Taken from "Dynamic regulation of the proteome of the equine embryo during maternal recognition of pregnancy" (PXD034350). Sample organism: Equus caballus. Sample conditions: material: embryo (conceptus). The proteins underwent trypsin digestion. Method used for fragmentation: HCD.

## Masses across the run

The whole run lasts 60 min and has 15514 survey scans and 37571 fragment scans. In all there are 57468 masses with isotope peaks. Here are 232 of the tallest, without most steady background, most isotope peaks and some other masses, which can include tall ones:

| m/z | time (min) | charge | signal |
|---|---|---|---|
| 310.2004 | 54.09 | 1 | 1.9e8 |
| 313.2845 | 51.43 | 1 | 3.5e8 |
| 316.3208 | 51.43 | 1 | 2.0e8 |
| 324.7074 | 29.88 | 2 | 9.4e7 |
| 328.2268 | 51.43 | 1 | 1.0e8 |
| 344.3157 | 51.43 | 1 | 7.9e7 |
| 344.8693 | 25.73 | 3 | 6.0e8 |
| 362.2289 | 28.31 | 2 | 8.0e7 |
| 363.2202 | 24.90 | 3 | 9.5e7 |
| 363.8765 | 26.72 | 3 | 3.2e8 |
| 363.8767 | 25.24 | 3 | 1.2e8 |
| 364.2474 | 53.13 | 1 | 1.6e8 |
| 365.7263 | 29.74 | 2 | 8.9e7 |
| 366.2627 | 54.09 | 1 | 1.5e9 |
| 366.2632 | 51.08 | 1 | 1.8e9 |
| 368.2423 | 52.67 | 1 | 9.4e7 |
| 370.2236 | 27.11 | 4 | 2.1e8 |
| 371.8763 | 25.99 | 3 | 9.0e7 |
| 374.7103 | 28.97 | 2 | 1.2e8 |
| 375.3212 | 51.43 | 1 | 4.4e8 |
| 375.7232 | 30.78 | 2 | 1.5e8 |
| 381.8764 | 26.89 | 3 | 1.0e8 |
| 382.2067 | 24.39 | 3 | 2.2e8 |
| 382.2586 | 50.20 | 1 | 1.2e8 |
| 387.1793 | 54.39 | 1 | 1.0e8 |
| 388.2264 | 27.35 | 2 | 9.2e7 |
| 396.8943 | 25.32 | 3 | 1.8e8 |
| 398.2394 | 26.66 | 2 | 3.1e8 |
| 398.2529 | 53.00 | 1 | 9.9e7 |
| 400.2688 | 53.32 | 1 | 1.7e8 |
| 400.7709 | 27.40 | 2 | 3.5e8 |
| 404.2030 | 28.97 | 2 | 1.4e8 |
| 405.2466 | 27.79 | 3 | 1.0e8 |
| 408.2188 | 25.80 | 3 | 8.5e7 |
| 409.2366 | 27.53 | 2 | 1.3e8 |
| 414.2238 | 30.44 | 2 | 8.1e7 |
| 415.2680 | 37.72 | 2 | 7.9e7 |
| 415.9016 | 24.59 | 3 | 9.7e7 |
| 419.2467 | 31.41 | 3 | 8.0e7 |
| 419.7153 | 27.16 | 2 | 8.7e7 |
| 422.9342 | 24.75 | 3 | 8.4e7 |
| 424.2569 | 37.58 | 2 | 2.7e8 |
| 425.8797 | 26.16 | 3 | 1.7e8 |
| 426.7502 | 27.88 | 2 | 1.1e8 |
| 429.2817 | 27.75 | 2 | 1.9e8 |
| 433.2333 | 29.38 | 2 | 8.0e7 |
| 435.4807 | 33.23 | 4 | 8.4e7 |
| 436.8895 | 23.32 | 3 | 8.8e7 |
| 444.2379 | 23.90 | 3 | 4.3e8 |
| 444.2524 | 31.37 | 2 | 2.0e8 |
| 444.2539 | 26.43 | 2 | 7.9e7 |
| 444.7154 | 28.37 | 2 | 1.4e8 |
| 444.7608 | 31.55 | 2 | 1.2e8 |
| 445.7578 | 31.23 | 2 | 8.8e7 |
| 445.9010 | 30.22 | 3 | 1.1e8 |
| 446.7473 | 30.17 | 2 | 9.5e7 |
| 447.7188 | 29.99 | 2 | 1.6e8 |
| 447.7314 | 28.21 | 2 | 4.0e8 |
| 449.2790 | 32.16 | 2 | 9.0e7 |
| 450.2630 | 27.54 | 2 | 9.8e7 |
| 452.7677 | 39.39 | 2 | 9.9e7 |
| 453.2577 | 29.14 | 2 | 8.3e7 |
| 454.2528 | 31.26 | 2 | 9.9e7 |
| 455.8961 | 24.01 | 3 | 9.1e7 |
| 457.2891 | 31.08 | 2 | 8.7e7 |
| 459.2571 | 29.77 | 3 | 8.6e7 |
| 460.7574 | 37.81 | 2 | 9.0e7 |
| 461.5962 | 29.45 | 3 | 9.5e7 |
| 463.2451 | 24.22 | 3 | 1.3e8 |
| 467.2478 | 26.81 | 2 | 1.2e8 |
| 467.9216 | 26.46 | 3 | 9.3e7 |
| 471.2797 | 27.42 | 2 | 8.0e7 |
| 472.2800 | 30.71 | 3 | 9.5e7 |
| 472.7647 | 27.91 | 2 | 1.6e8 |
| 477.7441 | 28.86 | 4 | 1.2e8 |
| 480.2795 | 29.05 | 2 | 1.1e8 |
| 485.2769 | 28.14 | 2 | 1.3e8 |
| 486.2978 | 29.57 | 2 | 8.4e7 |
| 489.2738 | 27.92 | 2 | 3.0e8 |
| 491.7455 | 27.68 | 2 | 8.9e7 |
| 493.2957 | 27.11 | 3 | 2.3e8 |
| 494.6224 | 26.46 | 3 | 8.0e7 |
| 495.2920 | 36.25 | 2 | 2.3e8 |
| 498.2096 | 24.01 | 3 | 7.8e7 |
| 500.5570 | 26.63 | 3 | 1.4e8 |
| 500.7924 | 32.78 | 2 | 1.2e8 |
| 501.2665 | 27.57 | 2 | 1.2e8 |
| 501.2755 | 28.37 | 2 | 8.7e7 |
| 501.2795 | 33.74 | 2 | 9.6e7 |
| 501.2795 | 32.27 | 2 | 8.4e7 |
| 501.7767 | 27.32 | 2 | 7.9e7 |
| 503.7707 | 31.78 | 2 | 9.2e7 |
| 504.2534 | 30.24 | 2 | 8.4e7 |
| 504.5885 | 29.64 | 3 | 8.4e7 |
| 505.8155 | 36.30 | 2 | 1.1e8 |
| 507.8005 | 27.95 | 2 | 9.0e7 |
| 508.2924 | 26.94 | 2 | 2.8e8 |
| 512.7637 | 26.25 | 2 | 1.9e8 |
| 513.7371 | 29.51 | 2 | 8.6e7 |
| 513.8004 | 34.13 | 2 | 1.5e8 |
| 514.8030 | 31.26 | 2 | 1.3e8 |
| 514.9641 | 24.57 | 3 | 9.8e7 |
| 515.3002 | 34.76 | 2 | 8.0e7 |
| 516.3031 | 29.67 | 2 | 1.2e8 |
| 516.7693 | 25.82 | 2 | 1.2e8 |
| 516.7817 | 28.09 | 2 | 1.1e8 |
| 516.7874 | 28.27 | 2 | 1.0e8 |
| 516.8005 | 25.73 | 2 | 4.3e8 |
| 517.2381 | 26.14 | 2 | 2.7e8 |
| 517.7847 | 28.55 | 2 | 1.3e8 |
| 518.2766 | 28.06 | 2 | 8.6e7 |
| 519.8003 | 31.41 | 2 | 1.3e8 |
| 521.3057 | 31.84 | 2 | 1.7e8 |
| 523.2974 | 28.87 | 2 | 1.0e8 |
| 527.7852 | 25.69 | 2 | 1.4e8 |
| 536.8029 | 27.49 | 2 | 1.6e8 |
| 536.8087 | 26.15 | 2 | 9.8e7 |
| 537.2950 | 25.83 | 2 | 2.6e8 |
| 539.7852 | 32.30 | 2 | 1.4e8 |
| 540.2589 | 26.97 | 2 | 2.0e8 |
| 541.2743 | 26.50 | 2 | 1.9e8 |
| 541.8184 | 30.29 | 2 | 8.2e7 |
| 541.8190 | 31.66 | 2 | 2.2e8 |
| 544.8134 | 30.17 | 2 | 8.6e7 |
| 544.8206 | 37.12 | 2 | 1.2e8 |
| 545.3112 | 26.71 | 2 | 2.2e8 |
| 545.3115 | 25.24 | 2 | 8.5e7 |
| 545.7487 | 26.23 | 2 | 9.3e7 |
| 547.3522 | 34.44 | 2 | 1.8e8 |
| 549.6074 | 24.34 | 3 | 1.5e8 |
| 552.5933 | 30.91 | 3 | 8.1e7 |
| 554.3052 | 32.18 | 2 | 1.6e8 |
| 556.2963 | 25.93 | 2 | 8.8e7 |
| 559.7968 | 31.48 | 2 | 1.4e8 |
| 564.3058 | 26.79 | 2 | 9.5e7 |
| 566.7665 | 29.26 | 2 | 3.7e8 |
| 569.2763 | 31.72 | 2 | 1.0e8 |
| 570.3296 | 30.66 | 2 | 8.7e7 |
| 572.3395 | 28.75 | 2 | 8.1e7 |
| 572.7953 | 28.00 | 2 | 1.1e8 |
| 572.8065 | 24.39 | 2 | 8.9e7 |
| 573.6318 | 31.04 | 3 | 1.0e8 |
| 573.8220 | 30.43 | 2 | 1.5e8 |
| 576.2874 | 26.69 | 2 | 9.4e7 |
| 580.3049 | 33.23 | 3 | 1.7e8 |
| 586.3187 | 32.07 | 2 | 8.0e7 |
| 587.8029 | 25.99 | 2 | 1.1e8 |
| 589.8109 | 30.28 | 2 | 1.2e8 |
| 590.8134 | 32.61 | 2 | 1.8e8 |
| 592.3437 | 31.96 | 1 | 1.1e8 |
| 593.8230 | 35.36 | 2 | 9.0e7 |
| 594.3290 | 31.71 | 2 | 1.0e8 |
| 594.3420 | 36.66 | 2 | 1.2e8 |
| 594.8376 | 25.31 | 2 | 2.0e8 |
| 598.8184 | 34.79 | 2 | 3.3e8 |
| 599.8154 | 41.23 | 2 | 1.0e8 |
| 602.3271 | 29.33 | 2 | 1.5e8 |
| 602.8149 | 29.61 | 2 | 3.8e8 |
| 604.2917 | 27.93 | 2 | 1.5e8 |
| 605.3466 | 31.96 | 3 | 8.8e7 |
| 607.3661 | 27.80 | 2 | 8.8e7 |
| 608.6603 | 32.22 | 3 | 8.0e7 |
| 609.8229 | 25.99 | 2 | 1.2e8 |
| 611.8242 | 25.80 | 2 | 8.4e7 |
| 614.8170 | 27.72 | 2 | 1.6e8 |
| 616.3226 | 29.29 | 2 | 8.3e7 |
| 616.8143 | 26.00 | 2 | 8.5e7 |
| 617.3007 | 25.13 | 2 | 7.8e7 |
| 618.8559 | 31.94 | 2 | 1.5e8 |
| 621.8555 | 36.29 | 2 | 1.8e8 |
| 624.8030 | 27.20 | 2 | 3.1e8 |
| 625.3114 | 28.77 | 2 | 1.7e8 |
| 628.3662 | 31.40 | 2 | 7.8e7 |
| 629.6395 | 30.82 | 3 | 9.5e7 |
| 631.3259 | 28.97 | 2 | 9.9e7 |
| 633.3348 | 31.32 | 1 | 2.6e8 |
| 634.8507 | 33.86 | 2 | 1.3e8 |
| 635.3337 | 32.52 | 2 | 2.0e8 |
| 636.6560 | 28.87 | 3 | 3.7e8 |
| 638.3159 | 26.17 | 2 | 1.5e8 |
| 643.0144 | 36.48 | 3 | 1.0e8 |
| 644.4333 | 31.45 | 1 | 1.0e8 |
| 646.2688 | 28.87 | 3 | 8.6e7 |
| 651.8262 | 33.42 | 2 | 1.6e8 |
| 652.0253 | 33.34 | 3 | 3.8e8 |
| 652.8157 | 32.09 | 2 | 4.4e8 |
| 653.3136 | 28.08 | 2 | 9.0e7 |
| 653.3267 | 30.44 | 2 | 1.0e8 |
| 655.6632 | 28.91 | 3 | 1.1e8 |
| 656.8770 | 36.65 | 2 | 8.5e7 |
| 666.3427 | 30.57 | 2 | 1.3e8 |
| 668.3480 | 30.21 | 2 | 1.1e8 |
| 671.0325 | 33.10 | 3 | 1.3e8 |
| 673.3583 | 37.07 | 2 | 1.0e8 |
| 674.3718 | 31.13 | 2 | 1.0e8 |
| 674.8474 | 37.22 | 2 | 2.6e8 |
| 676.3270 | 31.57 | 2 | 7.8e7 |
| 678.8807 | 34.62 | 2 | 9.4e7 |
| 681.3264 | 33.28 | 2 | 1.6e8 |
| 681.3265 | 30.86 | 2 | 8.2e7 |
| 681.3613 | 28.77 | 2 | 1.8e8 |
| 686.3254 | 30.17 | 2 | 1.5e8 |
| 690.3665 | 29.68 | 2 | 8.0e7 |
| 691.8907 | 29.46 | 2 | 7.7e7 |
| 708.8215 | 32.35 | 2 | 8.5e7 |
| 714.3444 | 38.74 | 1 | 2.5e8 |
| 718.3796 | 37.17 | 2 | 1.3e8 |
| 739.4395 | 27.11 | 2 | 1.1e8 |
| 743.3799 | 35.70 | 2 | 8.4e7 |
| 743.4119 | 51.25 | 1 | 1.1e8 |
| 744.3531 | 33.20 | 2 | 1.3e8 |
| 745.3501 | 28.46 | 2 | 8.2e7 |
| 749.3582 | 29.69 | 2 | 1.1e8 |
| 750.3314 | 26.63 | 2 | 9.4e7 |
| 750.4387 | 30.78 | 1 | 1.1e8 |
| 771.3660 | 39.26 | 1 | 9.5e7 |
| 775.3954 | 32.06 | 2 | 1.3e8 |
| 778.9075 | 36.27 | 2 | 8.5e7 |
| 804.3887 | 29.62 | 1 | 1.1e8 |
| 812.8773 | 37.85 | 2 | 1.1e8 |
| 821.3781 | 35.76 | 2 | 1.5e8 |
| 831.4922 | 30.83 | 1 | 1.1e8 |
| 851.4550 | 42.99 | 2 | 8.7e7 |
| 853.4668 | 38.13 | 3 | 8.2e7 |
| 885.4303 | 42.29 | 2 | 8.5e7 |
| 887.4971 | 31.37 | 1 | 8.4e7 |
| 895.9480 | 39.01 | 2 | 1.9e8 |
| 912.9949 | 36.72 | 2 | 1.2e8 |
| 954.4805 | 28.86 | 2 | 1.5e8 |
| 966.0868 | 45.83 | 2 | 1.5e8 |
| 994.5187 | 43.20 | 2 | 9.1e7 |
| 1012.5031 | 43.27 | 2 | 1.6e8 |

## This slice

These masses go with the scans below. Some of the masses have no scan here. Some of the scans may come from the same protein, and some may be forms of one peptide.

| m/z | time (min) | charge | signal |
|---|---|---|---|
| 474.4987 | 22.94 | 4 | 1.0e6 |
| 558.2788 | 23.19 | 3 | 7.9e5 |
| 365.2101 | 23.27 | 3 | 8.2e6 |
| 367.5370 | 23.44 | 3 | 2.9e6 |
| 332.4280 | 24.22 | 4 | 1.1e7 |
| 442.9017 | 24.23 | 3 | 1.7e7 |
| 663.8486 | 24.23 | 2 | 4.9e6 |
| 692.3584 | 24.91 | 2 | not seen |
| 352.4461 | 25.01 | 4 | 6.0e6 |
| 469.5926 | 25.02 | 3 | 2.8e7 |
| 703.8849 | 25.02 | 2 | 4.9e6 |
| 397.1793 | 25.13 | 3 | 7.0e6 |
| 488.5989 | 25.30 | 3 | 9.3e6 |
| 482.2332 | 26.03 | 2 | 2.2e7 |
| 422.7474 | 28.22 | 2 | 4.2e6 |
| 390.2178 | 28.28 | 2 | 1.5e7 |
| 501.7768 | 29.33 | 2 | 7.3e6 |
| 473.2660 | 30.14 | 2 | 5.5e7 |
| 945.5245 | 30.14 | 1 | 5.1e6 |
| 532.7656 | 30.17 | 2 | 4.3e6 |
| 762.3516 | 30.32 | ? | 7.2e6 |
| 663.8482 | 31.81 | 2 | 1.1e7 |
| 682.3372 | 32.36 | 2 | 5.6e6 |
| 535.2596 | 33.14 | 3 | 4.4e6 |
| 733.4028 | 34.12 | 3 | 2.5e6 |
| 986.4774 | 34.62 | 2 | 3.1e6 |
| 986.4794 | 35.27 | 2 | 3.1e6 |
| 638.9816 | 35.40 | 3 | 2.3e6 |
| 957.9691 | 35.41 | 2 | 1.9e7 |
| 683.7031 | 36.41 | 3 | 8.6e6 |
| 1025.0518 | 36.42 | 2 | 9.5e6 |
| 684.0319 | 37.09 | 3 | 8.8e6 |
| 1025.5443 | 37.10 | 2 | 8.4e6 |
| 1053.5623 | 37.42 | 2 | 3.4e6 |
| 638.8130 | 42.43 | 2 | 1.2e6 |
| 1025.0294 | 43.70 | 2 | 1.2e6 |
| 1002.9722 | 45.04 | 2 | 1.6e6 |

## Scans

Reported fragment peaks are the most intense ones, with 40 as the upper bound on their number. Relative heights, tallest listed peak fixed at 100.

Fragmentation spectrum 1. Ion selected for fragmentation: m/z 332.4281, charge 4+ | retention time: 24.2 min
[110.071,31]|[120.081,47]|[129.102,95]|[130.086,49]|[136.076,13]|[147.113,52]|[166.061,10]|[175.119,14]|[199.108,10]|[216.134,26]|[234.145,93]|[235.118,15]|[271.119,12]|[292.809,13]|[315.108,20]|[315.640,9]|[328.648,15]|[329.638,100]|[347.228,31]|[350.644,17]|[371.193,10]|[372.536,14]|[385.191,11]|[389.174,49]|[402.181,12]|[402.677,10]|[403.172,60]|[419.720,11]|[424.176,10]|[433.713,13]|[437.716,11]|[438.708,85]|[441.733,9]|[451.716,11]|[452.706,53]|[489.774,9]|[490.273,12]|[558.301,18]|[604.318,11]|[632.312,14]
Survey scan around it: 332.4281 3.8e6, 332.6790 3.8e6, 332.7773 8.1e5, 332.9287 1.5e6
Possible peptides:
1. NPHNDRFVLSK 99%
Protein: transketolase (TKT, A0A9L0RPM9)
Ion assignments: y1 = 147.113, y2 = 234.145, y3 = 347.228, y8(2+) = 489.774, y9(2+) = 558.301, y9(3+) = 372.536, y1-18 = 129.102, y1-17 = 130.086, y2-18 = 216.134, imm(H) = 110.071, imm(F) = 120.081

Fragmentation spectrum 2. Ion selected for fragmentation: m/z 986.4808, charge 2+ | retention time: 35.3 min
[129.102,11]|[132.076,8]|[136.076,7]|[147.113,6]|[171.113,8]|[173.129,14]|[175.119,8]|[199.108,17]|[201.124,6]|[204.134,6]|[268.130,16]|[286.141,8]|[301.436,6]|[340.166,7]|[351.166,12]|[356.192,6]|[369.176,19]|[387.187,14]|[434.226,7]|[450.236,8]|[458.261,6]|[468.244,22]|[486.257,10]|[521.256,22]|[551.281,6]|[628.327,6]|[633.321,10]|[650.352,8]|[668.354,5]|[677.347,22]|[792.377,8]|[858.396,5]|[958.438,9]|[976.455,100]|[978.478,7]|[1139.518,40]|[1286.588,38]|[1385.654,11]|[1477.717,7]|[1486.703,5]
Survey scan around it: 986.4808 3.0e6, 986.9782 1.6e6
Possible peptides:
1. SIPTSTVFYPSDGVSTE(cam)K 70%
Protein: transketolase (TKT, A0A9L0RPM9), if the peptide is right
Ion assignments: y1 = 147.113, y3 = 434.226, y4 = 521.256, y6 = 677.347, y7 = 792.377, y9 = 976.455, y10 = 1139.518, y11 = 1286.588, y12 = 1385.654, y13 = 1486.703, b2 = 201.124, b5 = 486.257, y1-18 = 129.102, y9-18 = 958.438, b5-18 = 468.244, b7-18 = 668.354, b9-18 = 978.478, a2 = 173.129, a5 = 458.261, PT-28 internal = 171.113, PT internal = 199.108, PTS-18 internal = 268.130, PTS internal = 286.141, PTST internal = 387.187, PTSTVF internal = 633.321, imm(Y) = 136.076

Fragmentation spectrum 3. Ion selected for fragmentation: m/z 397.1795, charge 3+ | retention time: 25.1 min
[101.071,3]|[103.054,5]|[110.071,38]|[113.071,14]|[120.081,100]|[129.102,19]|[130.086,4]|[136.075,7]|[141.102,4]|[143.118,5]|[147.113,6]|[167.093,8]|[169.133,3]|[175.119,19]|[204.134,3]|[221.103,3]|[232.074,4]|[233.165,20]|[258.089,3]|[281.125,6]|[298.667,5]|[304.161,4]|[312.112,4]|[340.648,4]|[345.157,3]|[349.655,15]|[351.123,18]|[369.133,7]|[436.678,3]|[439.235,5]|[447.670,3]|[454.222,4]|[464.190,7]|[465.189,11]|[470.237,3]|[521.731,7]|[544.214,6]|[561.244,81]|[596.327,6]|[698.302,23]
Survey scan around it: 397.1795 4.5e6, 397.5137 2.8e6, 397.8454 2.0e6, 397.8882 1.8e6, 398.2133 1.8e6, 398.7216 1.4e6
Possible peptides:
1. FLGTTC(cam)YD(cam)R 30%
2. (cam)-FLGTTC(cam)YDR 5%
Too few site-determining ions to place the modification firmly.
Protein: U4/U6 small nuclear ribonucleoprotein Prp4 (PRPF4, A0A3Q2HR67), if the peptide is right
Ion assignments (top candidate): y1 = 175.119, y6(2+) = 436.678, y7(2+) = 465.189, y8(2+) = 521.731, a2 = 233.165, imm(F) = 120.081, imm(Y) = 136.075

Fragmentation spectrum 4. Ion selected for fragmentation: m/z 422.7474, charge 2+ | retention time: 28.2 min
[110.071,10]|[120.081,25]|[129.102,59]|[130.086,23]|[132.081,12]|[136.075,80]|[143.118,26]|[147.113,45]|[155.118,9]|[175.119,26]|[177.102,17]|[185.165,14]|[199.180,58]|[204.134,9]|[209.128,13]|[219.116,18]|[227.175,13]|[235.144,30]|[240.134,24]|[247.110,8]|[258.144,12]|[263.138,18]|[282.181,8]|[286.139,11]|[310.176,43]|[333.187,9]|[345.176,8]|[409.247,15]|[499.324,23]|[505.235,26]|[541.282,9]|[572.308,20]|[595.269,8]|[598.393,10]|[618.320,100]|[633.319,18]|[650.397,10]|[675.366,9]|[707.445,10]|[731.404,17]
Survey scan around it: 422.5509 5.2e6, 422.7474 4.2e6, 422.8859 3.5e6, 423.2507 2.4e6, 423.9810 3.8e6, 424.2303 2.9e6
Possible peptides:
1. LILD(cam)SAR 90%
Protein: transketolase (TKT, A0A9L0RPM9)
Ion assignments: y1 = 175.119, y3 = 333.187, y4 = 505.235, y5 = 618.320, y6 = 731.404, b2 = 227.175, a2 = 199.180

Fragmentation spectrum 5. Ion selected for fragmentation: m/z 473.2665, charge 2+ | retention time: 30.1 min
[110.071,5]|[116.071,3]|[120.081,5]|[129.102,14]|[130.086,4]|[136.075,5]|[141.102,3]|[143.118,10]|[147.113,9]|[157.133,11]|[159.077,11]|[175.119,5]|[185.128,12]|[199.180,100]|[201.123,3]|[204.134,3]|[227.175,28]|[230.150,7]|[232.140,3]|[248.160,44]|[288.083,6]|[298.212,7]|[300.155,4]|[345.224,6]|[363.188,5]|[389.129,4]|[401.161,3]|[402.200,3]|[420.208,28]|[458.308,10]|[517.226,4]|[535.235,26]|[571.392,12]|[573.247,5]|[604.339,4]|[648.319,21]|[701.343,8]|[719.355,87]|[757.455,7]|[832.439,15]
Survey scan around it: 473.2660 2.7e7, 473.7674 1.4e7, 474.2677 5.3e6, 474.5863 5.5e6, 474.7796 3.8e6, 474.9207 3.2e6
Possible peptides:
1. IIALDGDTK 99%
Protein: transketolase (TKT, A0A9L0RPM9)
Ion assignments: y1 = 147.113, y2 = 248.160, y3 = 363.188, y4 = 420.208, y5 = 535.235, y6 = 648.319, y7 = 719.355, y8 = 832.439, b2 = 227.175, b3 = 298.212, y1-18 = 129.102, y1-17 = 130.086, y2-18 = 230.150, y4-18 = 402.200, y5-18 = 517.226, y7-18 = 701.343, a2 = 199.180, IA-28 internal = 157.133, IA internal = 185.128, DGD internal = 288.083, ALD internal = 300.155, DGDT internal = 389.129

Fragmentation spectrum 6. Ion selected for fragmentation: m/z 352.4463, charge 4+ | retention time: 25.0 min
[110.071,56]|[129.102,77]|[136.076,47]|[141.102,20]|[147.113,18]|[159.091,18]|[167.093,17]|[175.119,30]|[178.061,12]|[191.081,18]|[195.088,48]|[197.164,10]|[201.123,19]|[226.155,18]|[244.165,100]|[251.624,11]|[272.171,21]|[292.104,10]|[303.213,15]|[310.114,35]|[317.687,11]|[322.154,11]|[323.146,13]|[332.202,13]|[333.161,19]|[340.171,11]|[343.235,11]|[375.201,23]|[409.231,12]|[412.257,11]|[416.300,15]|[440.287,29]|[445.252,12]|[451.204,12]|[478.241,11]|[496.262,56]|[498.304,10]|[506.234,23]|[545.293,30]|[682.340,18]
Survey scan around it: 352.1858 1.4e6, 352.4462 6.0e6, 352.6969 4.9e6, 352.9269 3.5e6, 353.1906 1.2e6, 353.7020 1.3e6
Possible peptides:
1. KITSDLDGHPVPK 99%
Protein: transketolase (TKT, A0A9L0RPM9)
Ion assignments: y1 = 147.113, y2 = 244.165, y4 = 440.287, y6(2+) = 317.687, y7(2+) = 375.201, b3 = 343.235, b5 = 545.293, y1-18 = 129.102, y2-18 = 226.155, b4-18 = 412.257, DGH internal = 310.114, imm(H) = 110.071

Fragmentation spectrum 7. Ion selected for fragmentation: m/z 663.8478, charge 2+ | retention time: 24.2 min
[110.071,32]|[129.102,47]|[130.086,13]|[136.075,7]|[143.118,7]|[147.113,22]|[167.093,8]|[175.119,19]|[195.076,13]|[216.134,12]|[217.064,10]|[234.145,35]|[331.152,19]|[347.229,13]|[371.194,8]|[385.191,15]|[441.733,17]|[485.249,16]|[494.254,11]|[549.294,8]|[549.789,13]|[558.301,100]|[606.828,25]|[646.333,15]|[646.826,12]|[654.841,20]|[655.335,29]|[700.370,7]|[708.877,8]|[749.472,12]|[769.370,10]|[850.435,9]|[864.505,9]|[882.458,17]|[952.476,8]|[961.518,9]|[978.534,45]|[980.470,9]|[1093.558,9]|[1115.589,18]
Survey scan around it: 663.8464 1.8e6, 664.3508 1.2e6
Same neutral mass as scan 1, in a different charge state and at about the same time. Recurring here: that scan's y1, y2, y3 and y9(2+).
Possible peptides:
1. NPHNDRFVLSK 99%
Protein: transketolase (TKT, A0A9L0RPM9)
Ion assignments: y1 = 147.113, y2 = 234.145, y3 = 347.229, y6 = 749.472, y8 = 978.534, y9 = 1115.589, y9(2+) = 558.301, y10(2+) = 606.828, b8 = 980.470, b9 = 1093.558, y1-18 = 129.102, y1-17 = 130.086, y2-18 = 216.134, y8-17 = 961.518, y9-18(2+) = 549.294, y9-17(2+) = 549.789, b2-17 = 195.076, b3-18 = 331.152, a8 = 952.476, precursor-18(2+) = 654.841, precursor-17(2+) = 655.335, imm(H) = 110.071

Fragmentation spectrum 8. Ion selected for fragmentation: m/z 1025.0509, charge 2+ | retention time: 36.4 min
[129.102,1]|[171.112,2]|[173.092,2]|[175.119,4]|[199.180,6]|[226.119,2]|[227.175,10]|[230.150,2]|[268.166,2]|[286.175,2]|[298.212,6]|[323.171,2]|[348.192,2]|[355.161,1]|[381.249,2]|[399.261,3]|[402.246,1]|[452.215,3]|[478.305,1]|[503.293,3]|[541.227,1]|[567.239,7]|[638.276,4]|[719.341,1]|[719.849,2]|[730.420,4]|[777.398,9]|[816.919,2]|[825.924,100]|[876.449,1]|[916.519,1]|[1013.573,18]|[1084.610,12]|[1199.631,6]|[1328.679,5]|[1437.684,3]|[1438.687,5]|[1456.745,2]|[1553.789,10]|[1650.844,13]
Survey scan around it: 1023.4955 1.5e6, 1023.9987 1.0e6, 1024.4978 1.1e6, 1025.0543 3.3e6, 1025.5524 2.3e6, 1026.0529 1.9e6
Possible peptides:
1. ILATPPQEDAPSVNITNIR 99%
Protein: transketolase (TKT, A0A9L0RPM9)
Ion assignments: y1 = 175.119, y3 = 402.246, y4 = 503.293, y6 = 730.420, y8 = 916.519, y9 = 1013.573, y10 = 1084.610, y11 = 1199.631, y12 = 1328.679, y13 = 1456.745, y14 = 1553.789, y14(2+) = 777.398, y15 = 1650.844, y15(2+) = 825.924, y16(2+) = 876.449, b2 = 227.175, b3 = 298.212, b4 = 399.261, y15-18(2+) = 816.919, b4-18 = 381.249, b5-18 = 478.305, a2 = 199.180, AT internal = 173.092, PQ internal = 226.119, LAT-18 internal = 268.166, LAT internal = 286.175, PPQ internal = 323.171, PQE internal = 355.161, PPQE internal = 452.215, PQEDA internal = 541.227, PPQED internal = 567.239, PPQEDA internal = 638.276

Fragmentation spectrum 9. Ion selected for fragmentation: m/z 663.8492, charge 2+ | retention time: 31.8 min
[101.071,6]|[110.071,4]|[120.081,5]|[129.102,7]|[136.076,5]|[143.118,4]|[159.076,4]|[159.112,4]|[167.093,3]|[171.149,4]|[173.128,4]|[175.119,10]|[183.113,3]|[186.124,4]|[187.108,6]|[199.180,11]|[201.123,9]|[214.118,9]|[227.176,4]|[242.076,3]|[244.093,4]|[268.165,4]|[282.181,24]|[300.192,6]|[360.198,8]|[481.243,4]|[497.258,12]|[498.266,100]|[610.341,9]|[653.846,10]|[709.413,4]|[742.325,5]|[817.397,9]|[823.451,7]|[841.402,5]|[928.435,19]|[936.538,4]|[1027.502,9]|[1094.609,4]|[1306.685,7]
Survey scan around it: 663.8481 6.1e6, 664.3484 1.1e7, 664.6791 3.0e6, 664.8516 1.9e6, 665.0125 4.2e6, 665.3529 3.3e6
Possible peptides:
1. LSVVSVEDPPER 99%
Protein: Electron transfer flavoprotein subunit beta (ETFB, A0A9L0SBU9)
Ion assignments: y1 = 175.119, y4 = 498.266, y7 = 841.402, y8 = 928.435, y9 = 1027.502, b2 = 201.123, b3 = 300.192, y4-17 = 481.243, b2-18 = 183.113, b3-18 = 282.181, a2 = 173.128, SV-28 internal = 159.112, SV internal = 187.108

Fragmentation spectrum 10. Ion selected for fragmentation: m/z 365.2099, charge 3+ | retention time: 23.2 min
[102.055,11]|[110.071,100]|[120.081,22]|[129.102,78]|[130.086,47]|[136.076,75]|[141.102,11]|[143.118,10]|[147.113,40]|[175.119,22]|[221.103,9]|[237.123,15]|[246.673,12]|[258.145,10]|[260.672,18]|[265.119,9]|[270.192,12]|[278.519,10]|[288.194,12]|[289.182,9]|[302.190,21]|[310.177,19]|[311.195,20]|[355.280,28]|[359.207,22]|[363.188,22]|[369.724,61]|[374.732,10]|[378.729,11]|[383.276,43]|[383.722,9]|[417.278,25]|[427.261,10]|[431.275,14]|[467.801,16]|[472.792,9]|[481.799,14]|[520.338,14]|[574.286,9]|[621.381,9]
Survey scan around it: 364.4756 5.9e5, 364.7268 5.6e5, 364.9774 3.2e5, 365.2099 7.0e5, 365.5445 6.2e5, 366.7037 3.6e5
Possible peptides:
1. RILHTYYK 99%
Protein: Eukaryotic translation initiation factor 3 subunit C (EIF3C, F6Z4N9)
Ion assignments: y1 = 147.113, y2 = 310.177, y3(2+) = 237.123, y4 = 574.286, b2 = 270.192, b3 = 383.276, b4 = 520.338, b4(2+) = 260.672, b5 = 621.381, b5(2+) = 311.195, y1-18 = 129.102, y1-17 = 130.086, b5-18(2+) = 302.190, b6-18(2+) = 383.722, a3 = 355.280, precursor-18(3+) = 359.207, TY internal = 265.119, imm(H) = 110.071, imm(Y) = 136.076

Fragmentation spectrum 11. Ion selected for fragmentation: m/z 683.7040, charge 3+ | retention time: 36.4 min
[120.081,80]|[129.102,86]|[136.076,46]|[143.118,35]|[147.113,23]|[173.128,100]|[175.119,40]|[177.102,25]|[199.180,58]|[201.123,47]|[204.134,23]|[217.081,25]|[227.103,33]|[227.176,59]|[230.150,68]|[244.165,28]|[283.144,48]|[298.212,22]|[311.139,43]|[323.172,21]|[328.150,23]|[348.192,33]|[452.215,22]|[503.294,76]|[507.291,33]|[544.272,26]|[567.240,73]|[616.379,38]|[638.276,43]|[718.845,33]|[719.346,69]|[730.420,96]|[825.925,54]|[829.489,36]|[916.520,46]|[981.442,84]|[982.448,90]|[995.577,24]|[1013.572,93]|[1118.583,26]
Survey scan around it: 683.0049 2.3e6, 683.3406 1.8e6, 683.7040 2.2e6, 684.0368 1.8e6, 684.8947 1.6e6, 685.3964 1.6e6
The same neutral mass as scan 8, in a different charge state and at about the same time. The peaks in common include that scan's b2, b3, y1, y4, y6, y8, y9 and y15(2+).
Possible peptides:
1. ILATPPQEDAPSVNITNIR 99%
Protein: transketolase (TKT, A0A9L0RPM9)
Ion assignments: y1 = 175.119, y4 = 503.294, y5 = 616.379, y6 = 730.420, y7 = 829.489, y8 = 916.520, y9 = 1013.572, y9(2+) = 507.291, y15(2+) = 825.925, b2 = 227.176, b3 = 298.212, a2 = 199.180, PPQ internal = 323.172, PPQE internal = 452.215, PPQED internal = 567.240, PPQEDA internal = 638.276

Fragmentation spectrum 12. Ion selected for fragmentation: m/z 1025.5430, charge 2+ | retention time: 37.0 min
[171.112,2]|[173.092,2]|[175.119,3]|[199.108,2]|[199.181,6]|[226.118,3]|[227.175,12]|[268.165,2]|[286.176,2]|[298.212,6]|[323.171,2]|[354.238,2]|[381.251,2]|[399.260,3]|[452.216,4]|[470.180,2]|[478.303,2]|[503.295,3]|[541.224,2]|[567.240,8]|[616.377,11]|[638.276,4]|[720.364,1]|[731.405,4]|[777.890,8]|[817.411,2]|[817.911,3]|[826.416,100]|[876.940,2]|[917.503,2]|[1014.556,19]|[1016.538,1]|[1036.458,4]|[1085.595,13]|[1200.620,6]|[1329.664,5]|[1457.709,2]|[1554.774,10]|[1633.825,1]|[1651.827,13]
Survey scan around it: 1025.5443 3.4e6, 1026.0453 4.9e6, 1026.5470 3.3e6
Relative to scan 11, this peptide measures about 0.98 Da heavier. The peaks in common include that scan's b2, b3, y1, y4 and y5. Moved by the same mass, divided by the ion's charge: scan 11's y6 to 731.405, y8 to 917.503, y9 to 1014.556, y15(2+) to 826.416.
Possible peptides:
1. ILATPPQEDAPSVN(deam)ITNIR 99%
Protein: transketolase (TKT, A0A9L0RPM9)
Ion assignments: y1 = 175.119, y4 = 503.295, y5 = 616.377, y6 = 731.405, y8 = 917.503, y9 = 1014.556, y10 = 1085.595, y11 = 1200.620, y12 = 1329.664, y13 = 1457.709, y14 = 1554.774, y14(2+) = 777.890, y15 = 1651.827, y15(2+) = 826.416, y16(2+) = 876.940, b2 = 227.175, b3 = 298.212, b4 = 399.260, y13-18(2+) = 720.364, y15-18 = 1633.825, y15-18(2+) = 817.411, y15-17(2+) = 817.911, b4-18 = 381.251, b5-18 = 478.303, a2 = 199.181, precursor-18(2+) = 1016.538, TP-28 internal = 171.112, AT internal = 173.092, TP internal = 199.108, PQ internal = 226.118, LAT-18 internal = 268.165, LAT internal = 286.176, PPQ internal = 323.171, PPQE internal = 452.216, PQEDA internal = 541.224, PPQED internal = 567.240, PPQEDA internal = 638.276

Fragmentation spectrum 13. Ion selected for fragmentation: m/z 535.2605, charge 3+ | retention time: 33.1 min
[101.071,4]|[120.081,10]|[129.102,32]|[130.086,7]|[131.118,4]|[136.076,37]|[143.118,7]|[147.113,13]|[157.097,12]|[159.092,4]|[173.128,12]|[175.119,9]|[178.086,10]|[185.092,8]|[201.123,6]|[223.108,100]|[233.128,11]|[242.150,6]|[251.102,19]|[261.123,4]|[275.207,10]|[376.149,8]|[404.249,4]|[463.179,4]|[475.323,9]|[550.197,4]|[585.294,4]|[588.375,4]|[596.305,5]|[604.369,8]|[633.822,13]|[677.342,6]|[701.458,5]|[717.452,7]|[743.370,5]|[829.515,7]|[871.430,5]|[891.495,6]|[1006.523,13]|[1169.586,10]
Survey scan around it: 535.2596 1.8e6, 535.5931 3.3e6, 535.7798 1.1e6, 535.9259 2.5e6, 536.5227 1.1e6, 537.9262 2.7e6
Possible peptides:
1. YSSM(ox)IDYNPLEKK 99%
Protein: Myocilin (MYOC, F6QKR7)
Ion assignments: y1 = 147.113, y2 = 275.207, y3 = 404.249, y7 = 891.495, y8 = 1006.523, y10(2+) = 633.822, y11(2+) = 677.342, b2 = 251.102, y1-18 = 129.102, y1-17 = 130.086, a2 = 223.108, imm(Y) = 136.076

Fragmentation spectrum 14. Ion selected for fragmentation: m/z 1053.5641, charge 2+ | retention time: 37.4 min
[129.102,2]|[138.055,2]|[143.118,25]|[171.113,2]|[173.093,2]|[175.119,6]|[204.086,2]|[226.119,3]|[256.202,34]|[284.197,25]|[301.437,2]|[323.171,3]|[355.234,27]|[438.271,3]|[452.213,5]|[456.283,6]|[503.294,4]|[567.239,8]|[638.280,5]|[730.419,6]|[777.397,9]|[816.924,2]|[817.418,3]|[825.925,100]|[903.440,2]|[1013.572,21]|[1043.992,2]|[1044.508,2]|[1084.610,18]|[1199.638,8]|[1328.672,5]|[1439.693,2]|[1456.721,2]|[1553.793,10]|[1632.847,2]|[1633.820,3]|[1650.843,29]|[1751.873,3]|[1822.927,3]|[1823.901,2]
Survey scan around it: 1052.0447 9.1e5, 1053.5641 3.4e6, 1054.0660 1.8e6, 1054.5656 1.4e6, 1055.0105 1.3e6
Against scan 11, this peptide measures about 57.02 Da heavier. Recurring here: that scan's y1, y4, y6, y9 and y15(2+). Moved by the same mass: scan 11's b2 to 284.197, b3 to 355.234.
Possible peptides:
1. (cam)-ILATPPQEDAPSVNITNIR 85%
Protein: transketolase (TKT, A0A9L0RPM9)
Ion assignments: y1 = 175.119, y4 = 503.294, y6 = 730.419, y9 = 1013.572, y10 = 1084.610, y11 = 1199.638, y12 = 1328.672, y14 = 1553.793, y14(2+) = 777.397, y15 = 1650.843, y15(2+) = 825.925, y17 = 1822.927, b1 = 171.113, b2 = 284.197, b3 = 355.234, b4 = 456.283, y15-17 = 1633.820, y15-18(2+) = 816.924, y15-17(2+) = 817.418, b4-18 = 438.271, a1 = 143.118, a2 = 256.202, AT internal = 173.093, PQ internal = 226.119, PPQ internal = 323.171, PPQE internal = 452.213, PPQED internal = 567.239, PPQEDA internal = 638.280

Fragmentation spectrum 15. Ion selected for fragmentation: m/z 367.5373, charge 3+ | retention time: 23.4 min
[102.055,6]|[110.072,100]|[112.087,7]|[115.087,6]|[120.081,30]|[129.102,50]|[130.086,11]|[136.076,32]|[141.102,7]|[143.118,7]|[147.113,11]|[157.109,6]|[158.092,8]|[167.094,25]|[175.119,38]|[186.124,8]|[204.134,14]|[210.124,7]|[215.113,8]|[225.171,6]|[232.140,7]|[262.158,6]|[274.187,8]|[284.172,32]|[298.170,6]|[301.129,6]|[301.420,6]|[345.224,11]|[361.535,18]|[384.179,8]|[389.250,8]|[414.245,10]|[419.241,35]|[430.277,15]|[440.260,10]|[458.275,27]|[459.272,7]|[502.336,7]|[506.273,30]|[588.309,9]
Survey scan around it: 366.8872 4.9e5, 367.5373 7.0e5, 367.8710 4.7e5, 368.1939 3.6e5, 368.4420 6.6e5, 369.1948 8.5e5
Possible peptides:
1. RLSTHSPFR 98%
Protein: Protein 4.1 (EPB41, F6UPJ3)
Ion assignments: y1 = 175.119, y3 = 419.241, y3(2+) = 210.124, y4 = 506.273, b4 = 458.275, b5(2+) = 298.170, y1-18 = 157.109, y1-17 = 158.092, b4-18 = 440.260, a4 = 430.277, precursor-18(3+) = 361.535, imm(H) = 110.072, imm(R-17) = 112.087, imm(F) = 120.081

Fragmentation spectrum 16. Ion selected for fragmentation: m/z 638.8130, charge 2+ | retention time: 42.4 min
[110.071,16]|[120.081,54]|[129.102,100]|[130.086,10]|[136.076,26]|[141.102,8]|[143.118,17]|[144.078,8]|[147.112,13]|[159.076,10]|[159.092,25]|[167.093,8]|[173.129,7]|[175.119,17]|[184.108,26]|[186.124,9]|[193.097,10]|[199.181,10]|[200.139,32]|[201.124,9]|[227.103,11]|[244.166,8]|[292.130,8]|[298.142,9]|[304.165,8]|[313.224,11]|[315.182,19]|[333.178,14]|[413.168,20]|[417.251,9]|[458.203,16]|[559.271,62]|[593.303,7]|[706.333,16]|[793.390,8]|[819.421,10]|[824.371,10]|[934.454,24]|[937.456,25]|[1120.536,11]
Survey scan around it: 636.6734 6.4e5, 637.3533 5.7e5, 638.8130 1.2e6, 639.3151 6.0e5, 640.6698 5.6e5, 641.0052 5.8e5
Possible peptides:
1. (cam)-VWDLFPEADK 90%
Protein: Eukaryotic translation initiation factor 3 subunit C (EIF3C, F6Z4N9)
Ion assignments: y1 = 147.112, y3 = 333.178, y5 = 559.271, y6 = 706.333, y7 = 819.421, y8 = 934.454, y9 = 1120.536, b3 = 458.203, y1-17 = 130.086, a1 = 129.102, a2 = 315.182, PE internal = 227.103, PEA internal = 298.142, PEAD internal = 413.168, imm(F) = 120.081, imm(W) = 159.092

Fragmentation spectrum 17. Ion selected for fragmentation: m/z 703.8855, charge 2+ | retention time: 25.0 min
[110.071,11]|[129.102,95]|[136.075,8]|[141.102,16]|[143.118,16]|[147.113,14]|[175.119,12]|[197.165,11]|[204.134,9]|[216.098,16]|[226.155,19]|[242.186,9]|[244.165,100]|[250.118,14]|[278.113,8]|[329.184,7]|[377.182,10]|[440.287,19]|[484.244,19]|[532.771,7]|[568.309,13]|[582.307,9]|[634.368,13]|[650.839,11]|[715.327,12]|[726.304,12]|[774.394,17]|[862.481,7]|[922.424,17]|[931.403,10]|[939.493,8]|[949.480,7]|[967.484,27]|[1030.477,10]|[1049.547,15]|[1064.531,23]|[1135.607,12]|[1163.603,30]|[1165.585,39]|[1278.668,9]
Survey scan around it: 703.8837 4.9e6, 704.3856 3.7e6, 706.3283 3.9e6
The same neutral mass as scan 6, at another charge and at about the same time. Shared peaks include that scan's y1, y2 and y4.
Possible peptides:
1. KITSDLDGHPVPK 99%
Protein: transketolase (TKT, A0A9L0RPM9)
Ion assignments: y1 = 147.113, y2 = 244.165, y4 = 440.287, y6 = 634.368, y8 = 862.481, y11 = 1165.585, y12 = 1278.668, b2 = 242.186, b9 = 967.484, b9(2+) = 484.244, b10 = 1064.531, b10(2+) = 532.771, b11 = 1163.603, b11(2+) = 582.307, y1-18 = 129.102, y2-18 = 226.155, b9-18 = 949.480, a9 = 939.493, a11 = 1135.607, imm(H) = 110.071

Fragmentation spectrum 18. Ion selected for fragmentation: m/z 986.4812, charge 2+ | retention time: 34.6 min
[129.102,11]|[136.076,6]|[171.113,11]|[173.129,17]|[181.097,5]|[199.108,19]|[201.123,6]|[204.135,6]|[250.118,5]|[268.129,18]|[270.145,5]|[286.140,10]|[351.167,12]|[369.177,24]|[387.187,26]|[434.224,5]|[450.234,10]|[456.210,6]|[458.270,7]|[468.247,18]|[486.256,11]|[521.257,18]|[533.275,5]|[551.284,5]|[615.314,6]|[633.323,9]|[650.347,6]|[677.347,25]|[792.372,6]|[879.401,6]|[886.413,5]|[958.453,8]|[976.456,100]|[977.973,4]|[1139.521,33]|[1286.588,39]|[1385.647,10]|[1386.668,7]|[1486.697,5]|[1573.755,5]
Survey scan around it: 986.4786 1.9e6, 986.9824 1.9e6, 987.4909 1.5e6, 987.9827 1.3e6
Possible peptides:
1. SIPTSTVFYPSDGVSTE(cam)K 65%
2. SIPTSTVFYPSDGVSTEK(cam) 5%
Too few site-determining ions to place the modification firmly.
Protein: transketolase (TKT, A0A9L0RPM9), if the peptide is right
Ion assignments (top candidate): y3 = 434.224, y4 = 521.257, y6 = 677.347, y7 = 792.372, y8 = 879.401, y9 = 976.456, y10 = 1139.521, y11 = 1286.588, y12 = 1385.647, y13 = 1486.697, y16(2+) = 886.413, b2 = 201.123, b5 = 486.256, y1-18 = 129.102, y9-18 = 958.453, b5-18 = 468.247, a2 = 173.129, precursor-17(2+) = 977.973, PT-28 internal = 171.113, PT-18 internal = 181.097, PT internal = 199.108, PTS-18 internal = 268.129, PTS internal = 286.140, PTST internal = 387.187, PSDGV internal = 456.210, PTSTVF internal = 633.323, imm(Y) = 136.076

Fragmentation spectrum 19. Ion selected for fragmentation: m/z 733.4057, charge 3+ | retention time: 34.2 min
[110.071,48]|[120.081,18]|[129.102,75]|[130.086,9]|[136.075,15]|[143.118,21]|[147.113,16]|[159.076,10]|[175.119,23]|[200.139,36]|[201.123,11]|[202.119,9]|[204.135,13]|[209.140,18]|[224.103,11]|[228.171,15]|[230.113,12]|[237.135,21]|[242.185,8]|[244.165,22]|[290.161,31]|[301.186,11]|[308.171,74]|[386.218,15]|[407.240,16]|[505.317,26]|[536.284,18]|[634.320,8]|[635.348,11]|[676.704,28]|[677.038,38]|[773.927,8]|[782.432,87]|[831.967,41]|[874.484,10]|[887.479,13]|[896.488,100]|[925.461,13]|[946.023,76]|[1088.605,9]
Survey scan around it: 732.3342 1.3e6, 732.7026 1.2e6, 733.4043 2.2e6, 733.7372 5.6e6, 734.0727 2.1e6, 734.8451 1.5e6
Possible peptides:
1. GIHVEVPAAEADRLGPLQVAR 90%
Protein: Electron transfer flavoprotein subunit beta (ETFB, A0A9L0SBU9)
Ion assignments: y1 = 175.119, y9(2+) = 505.317, y15(2+) = 782.432, y16(2+) = 831.967, y17(2+) = 896.488, y18(2+) = 946.023, y19(3+) = 676.704, b3 = 308.171, b4 = 407.240, b5 = 536.284, b6 = 635.348, b9 = 874.484, y15-17(2+) = 773.927, y17-18(2+) = 887.479, b3-18 = 290.161, a2 = 143.118, HV-28 internal = 209.140, HV internal = 237.135, imm(H) = 110.071, y19(3+) M+1 = 677.038

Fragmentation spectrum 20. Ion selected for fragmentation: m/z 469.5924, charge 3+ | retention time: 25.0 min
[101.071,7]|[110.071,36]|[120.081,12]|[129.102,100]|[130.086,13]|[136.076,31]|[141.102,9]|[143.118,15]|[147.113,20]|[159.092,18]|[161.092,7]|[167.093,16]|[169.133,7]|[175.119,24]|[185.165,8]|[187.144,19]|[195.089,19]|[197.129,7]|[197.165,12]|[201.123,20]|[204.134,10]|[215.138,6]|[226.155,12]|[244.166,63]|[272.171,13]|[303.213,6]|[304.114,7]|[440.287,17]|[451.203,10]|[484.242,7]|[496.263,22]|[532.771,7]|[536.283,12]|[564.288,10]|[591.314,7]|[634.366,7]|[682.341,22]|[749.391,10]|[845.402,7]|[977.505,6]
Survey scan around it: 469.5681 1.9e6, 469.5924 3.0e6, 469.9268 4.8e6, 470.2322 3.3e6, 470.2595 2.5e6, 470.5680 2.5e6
Same neutral mass as scan 6, in a different charge state and at about the same time. Shared peaks include that scan's y1, y2 and y4.
Possible peptides:
1. KITSDLDGHPVPK 99%
Protein: transketolase (TKT, A0A9L0RPM9)
Ion assignments: y1 = 147.113, y2 = 244.166, y4 = 440.287, y6 = 634.366, y7 = 749.391, y9 = 977.505, b9(2+) = 484.242, b10(2+) = 532.771, y1-18 = 129.102, y1-17 = 130.086, y2-18 = 226.155, TSD internal = 304.114, imm(H) = 110.071

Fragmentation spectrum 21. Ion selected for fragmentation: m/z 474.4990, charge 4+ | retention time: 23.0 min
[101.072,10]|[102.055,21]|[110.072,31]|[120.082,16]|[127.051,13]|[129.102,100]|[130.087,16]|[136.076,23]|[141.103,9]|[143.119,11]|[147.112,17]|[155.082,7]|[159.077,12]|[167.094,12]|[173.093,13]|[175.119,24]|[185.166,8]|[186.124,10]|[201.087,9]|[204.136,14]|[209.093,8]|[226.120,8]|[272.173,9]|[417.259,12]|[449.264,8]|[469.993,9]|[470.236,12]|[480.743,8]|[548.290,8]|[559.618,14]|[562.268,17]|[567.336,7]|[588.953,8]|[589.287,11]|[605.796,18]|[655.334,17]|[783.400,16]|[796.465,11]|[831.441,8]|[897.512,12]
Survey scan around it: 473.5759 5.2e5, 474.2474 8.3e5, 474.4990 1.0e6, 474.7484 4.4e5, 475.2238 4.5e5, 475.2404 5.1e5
Possible peptides:
1. KAESSEEHVTPREPLGK as its M+1 isotope 90%
Protein: Protein 4.1 (EPB41, F6UPJ3)
Ion assignments: y1 = 147.112, y2 = 204.136, y7 = 796.465, y8 = 897.512, y8(2+) = 449.264, y10(2+) = 567.336, y14(2+) = 783.400, y16(3+) = 589.287, y1-18 = 129.102, y1-17 = 130.087, y2-18 = 186.124, precursor-17(4+) = 469.993, imm(E) = 102.055, imm(H) = 110.072

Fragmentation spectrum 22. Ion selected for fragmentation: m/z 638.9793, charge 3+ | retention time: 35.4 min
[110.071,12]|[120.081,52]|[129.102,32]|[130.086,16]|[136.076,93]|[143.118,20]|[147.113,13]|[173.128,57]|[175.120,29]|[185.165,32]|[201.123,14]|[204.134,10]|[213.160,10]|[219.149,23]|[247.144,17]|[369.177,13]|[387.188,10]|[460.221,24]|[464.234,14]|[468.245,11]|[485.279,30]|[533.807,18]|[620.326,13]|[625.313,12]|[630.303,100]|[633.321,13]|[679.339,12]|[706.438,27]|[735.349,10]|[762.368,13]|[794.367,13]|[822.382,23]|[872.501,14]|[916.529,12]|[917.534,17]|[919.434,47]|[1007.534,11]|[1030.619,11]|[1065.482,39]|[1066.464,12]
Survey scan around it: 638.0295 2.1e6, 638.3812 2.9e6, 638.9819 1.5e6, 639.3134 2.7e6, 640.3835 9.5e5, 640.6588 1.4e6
Possible peptides:
1. SIPTSTVFYPSDGVSTEK 90%
Protein: transketolase (TKT, A0A9L0RPM9)
Ion assignments: y1 = 147.113, y4 = 464.234, y6 = 620.326, y7 = 735.349, y8 = 822.382, y9 = 919.434, y9(2+) = 460.221, b2 = 201.123, y1-18 = 129.102, y1-17 = 130.086, b5-18 = 468.245, a2 = 173.128, VF-28 internal = 219.149, VF internal = 247.144, PTST internal = 387.188, PTSTVF internal = 633.321, imm(F) = 120.081, imm(Y) = 136.076

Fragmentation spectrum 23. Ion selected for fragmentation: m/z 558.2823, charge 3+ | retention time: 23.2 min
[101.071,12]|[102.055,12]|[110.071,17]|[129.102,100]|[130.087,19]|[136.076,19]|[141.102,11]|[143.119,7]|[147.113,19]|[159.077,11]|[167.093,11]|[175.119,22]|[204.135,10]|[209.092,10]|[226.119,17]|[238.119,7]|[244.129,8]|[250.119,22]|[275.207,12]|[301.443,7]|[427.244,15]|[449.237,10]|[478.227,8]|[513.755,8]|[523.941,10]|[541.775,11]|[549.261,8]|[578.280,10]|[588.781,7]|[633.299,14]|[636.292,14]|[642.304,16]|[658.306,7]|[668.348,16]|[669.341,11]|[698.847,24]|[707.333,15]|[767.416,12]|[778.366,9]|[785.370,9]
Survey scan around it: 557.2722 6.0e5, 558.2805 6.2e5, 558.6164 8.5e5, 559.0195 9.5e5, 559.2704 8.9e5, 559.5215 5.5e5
Possible peptides:
1. SARPQAGVQAASAESSR 99%
Protein: Deoxynucleotidyltransferase terminal interacting protein 2 (DNTTIP2, F6XKI9)
Ion assignments: y1 = 175.119, y4 = 478.227, y5 = 549.261, y6 = 636.292, y7 = 707.333, y8 = 778.366, b2 = 159.077, b7 = 668.348, b8 = 767.416, imm(Q) = 101.071, imm(E) = 102.055

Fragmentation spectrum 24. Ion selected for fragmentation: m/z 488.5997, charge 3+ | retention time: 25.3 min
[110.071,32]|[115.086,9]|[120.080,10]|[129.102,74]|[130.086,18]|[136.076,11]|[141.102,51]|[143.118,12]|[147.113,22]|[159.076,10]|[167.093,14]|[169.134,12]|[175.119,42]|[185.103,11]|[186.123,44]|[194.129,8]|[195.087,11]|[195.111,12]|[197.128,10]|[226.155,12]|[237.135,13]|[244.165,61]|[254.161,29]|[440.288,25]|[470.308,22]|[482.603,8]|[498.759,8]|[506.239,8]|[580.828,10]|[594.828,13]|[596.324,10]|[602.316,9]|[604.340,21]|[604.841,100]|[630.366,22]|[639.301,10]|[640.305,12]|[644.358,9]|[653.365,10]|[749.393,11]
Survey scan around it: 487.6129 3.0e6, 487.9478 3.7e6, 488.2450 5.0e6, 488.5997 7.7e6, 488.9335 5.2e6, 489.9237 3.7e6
Against scan 17, the neutral mass is about 57.02 Da heavier. The peaks in common include that scan's y1, y2 and y4.
Possible peptides:
1. (cam)-KITSDLDGHPVPK 55%
2. K(cam)ITSDLDGHPVPK 25%
3. KITSD(cam)LDGHPVPK 5%
Too few site-determining ions to place the modification firmly.
Protein: transketolase (TKT, A0A9L0RPM9)
Ion assignments (top candidate): y1 = 147.113, y2 = 244.165, y4 = 440.288, y7 = 749.393, b1 = 186.123, b5 = 602.316, y1-18 = 129.102, y1-17 = 130.086, y2-18 = 226.155, b2-18(2+) = 141.102, imm(H) = 110.071

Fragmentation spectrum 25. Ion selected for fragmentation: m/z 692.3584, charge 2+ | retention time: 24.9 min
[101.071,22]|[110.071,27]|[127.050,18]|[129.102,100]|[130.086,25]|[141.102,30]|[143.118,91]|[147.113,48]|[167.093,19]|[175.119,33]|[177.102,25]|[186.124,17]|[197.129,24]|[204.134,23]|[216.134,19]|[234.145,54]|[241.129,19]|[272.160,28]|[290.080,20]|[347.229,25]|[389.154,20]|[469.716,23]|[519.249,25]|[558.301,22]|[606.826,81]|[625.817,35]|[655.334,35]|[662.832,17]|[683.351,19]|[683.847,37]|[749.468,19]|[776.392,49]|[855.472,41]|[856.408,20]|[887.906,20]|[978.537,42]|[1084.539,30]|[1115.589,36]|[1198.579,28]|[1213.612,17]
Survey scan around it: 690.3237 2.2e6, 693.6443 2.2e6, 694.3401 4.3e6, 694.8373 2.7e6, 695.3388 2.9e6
Relative to scan 1, this peptide measures about 57.02 Da heavier. Shared peaks include that scan's y1, y2, y3 and y9(2+).
Possible peptides:
1. (cam)-NPHNDRFVLSK 80%
Protein: transketolase (TKT, A0A9L0RPM9), if the peptide is right
Ion assignments: y1 = 147.113, y2 = 234.145, y3 = 347.229, y6 = 749.468, y8 = 978.537, y9 = 1115.589, y9(2+) = 558.301, y10(2+) = 606.826, b7(2+) = 469.716, b8(2+) = 519.249, y1-18 = 129.102, y1-17 = 130.086, y2-18 = 216.134, b3-17 = 389.154, a2 = 241.129, precursor-18(2+) = 683.351, precursor-17(2+) = 683.847, imm(H) = 110.071

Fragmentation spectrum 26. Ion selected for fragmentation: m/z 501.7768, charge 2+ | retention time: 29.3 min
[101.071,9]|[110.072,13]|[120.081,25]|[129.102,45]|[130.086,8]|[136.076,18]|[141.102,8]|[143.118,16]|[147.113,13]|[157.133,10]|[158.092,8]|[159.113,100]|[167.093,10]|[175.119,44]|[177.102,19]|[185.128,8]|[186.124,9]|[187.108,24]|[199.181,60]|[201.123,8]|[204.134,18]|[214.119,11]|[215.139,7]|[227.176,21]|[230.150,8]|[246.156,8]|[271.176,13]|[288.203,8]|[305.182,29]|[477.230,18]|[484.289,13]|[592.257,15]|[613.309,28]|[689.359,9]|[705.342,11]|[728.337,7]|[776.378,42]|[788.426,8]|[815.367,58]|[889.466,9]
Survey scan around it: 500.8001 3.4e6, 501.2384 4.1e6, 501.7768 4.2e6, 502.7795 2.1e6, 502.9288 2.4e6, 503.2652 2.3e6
Possible peptides:
1. IIALDGD(cam)TK 40%
2. IIALDGDTK(cam) 20%
Too few site-determining ions to place the modification firmly.
Protein: transketolase (TKT, A0A9L0RPM9), if the peptide is right
Ion assignments (top candidate): y1 = 147.113, y4 = 477.230, y5 = 592.257, y6 = 705.342, y7 = 776.378, y8 = 889.466, b2 = 227.176, y1-18 = 129.102, y1-17 = 130.086, y2-18 = 230.150, a2 = 199.181

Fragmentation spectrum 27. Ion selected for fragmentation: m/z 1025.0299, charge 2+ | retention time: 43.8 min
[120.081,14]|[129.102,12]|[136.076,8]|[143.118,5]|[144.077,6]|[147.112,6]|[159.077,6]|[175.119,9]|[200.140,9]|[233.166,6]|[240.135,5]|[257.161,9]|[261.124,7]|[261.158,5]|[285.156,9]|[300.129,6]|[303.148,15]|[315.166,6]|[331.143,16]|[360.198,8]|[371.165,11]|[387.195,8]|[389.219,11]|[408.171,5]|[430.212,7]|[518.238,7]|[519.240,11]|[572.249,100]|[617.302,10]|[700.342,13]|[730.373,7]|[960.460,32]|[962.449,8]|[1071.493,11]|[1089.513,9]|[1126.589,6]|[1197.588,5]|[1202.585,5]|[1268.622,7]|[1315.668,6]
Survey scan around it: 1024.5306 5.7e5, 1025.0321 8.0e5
Possible peptides:
1. VNTFSALLLEPYKPPC(cam)AQ as its M+1 isotope 90%
Protein: Guided entry of tail-anchored proteins factor 3, ATPase (GET3, F7BUE6)
Ion assignments: y5 = 572.249, y6 = 700.342, y8 = 960.460, y10 = 1202.585, y11 = 1315.668, b3 = 315.166, y9-18 = 1071.493, SA internal = 159.077, PY internal = 261.124, PYK internal = 389.219, imm(F) = 120.081, imm(Y) = 136.076

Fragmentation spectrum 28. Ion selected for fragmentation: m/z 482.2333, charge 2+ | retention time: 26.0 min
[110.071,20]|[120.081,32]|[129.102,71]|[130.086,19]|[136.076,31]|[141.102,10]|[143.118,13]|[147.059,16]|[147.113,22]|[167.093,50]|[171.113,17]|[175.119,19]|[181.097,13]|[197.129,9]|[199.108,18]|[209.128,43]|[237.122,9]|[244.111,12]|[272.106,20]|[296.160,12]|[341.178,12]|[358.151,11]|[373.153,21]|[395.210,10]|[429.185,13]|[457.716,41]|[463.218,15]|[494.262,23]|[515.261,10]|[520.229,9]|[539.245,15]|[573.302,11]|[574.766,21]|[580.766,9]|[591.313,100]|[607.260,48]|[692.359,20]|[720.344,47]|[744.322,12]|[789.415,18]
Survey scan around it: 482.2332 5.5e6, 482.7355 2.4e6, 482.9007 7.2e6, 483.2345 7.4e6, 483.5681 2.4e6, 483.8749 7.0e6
Possible peptides:
1. (carb)-MPTPPSYK 85%
Protein: transketolase (TKT, A0A9L0RPM9)
Ion assignments: y1 = 147.113, y4 = 494.262, y5 = 591.313, y5(2+) = 296.160, y6 = 692.359, y7 = 789.415, y7(2+) = 395.210, b2 = 272.106, b3 = 373.153, y1-18 = 129.102, y1-17 = 130.086, y5-18 = 573.302, a1 = 147.059, a2 = 244.111, imm(Y) = 136.076

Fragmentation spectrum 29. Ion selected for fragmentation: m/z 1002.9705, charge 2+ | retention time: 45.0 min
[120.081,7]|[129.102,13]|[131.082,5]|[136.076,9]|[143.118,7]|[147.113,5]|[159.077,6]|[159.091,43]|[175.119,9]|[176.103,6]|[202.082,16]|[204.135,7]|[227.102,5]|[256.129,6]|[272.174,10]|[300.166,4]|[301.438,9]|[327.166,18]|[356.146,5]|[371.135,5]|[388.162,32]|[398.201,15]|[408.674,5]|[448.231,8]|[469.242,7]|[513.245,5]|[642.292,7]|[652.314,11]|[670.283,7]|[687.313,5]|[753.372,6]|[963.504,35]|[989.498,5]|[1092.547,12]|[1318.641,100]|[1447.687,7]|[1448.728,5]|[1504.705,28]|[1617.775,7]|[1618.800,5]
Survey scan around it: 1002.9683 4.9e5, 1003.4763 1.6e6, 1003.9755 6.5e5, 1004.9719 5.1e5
Possible peptides:
1. SNWLGEPEEPLTGFSWR 99%
Protein: Atlastin GTPase 3 (ATL3, A0A9L0RQH1)
Ion assignments: y1 = 175.119, y3 = 448.231, y5 = 652.314, y6 = 753.372, y8 = 963.504, y9 = 1092.547, y11 = 1318.641, y12 = 1447.687, y13 = 1504.705, b2 = 202.082, b3 = 388.162, b6 = 687.313, b3-17 = 371.135, b6-17 = 670.283, TG-28 internal = 131.082, TG internal = 159.077, EP internal = 227.102, EPE internal = 356.146, imm(F) = 120.081, imm(W) = 159.091

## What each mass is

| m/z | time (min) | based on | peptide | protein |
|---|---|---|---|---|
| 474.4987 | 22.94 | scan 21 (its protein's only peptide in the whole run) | KAESSEEHVTPREPLGK as its M+1 isotope | EPB41 (rests on one peptide) |
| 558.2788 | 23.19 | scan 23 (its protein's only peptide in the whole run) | SARPQAGVQAASAESSR | DNTTIP2 (rests on one peptide) |
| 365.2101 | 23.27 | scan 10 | RILHTYYK | EIF3C |
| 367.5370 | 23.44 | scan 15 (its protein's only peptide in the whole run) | RLSTHSPFR | EPB41 (rests on one peptide) |
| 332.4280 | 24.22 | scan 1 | NPHNDRFVLSK | TKT |
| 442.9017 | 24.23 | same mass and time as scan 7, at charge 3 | NPHNDRFVLSK | TKT |
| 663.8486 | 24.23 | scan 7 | NPHNDRFVLSK | TKT |
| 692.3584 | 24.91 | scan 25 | (cam)-NPHNDRFVLSK (uncertain) | TKT, if the peptide is right |
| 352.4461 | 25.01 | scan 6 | KITSDLDGHPVPK | TKT |
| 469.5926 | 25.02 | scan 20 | KITSDLDGHPVPK | TKT |
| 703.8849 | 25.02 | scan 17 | KITSDLDGHPVPK | TKT |
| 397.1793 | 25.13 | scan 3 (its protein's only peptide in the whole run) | FLGTTC(cam)YD(cam)R (only a guess) | PRPF4, if the peptide is right (rests on one peptide) |
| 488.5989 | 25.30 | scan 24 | (cam)-KITSDLDGHPVPK (site uncertain) | TKT |
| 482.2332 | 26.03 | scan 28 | (carb)-MPTPPSYK | TKT |
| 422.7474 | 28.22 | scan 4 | LILD(cam)SAR | TKT |
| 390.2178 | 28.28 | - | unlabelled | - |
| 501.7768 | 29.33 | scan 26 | IIALDGD(cam)TK (only a guess) | TKT, if the peptide is right |
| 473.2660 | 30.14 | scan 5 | IIALDGDTK | TKT |
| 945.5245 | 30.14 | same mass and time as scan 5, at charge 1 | IIALDGDTK | TKT |
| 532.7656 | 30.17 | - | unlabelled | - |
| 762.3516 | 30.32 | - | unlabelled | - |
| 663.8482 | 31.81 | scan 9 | LSVVSVEDPPER | ETFB |
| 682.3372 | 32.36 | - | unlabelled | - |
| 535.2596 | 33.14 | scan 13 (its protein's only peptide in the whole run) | YSSM(ox)IDYNPLEKK | MYOC (rests on one peptide) |
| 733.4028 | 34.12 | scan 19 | GIHVEVPAAEADRLGPLQVAR | ETFB |
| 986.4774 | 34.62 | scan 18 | SIPTSTVFYPSDGVSTE(cam)K (uncertain) | TKT, if the peptide is right |
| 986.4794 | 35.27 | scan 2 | SIPTSTVFYPSDGVSTE(cam)K (uncertain) | TKT, if the peptide is right |
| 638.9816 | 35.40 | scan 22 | SIPTSTVFYPSDGVSTEK | TKT |
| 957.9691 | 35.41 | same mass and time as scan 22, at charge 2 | SIPTSTVFYPSDGVSTEK | TKT |
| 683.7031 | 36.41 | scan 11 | ILATPPQEDAPSVNITNIR | TKT |
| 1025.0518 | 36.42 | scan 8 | ILATPPQEDAPSVNITNIR | TKT |
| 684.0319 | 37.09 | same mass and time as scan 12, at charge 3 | ILATPPQEDAPSVN(deam)ITNIR | TKT |
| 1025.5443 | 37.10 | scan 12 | ILATPPQEDAPSVN(deam)ITNIR | TKT |
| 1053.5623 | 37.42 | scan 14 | (cam)-ILATPPQEDAPSVNITNIR | TKT |
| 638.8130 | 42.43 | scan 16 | (cam)-VWDLFPEADK | EIF3C |
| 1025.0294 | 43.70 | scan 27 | VNTFSALLLEPYKPPC(cam)AQ as its M+1 isotope | GET3 |
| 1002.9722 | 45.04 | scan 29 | SNWLGEPEEPLTGFSWR | ATL3 |

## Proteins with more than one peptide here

- Scans 1, 4, 5, 6, 7, 8, 11, 12, 14, 17, 20, 22, 24 and 28: 7 peptides of transketolase (TKT, A0A9L0RPM9). These scans cover residues 55-65, 92-104, 274-300, 325-333, 429-446 and 534-540 of its 613 residues. Scans 2, 18, 25 and 26 may belong here too.
- Scans 9 and 19: 2 peptides of Electron transfer flavoprotein subunit beta (ETFB, A0A9L0SBU9). These scans cover residues 86-106 and 209-220 of its 242 residues.
- Scans 10 and 16: 2 peptides of Eukaryotic translation initiation factor 3 subunit C (EIF3C, F6Z4N9). These scans cover residues 506-513 and 765-774 of its 913 residues.
- Scans 15 and 21: 2 peptides of Protein 4.1 (EPB41, F6UPJ3). These scans cover residues 650-658 and 783-799 of its 957 residues.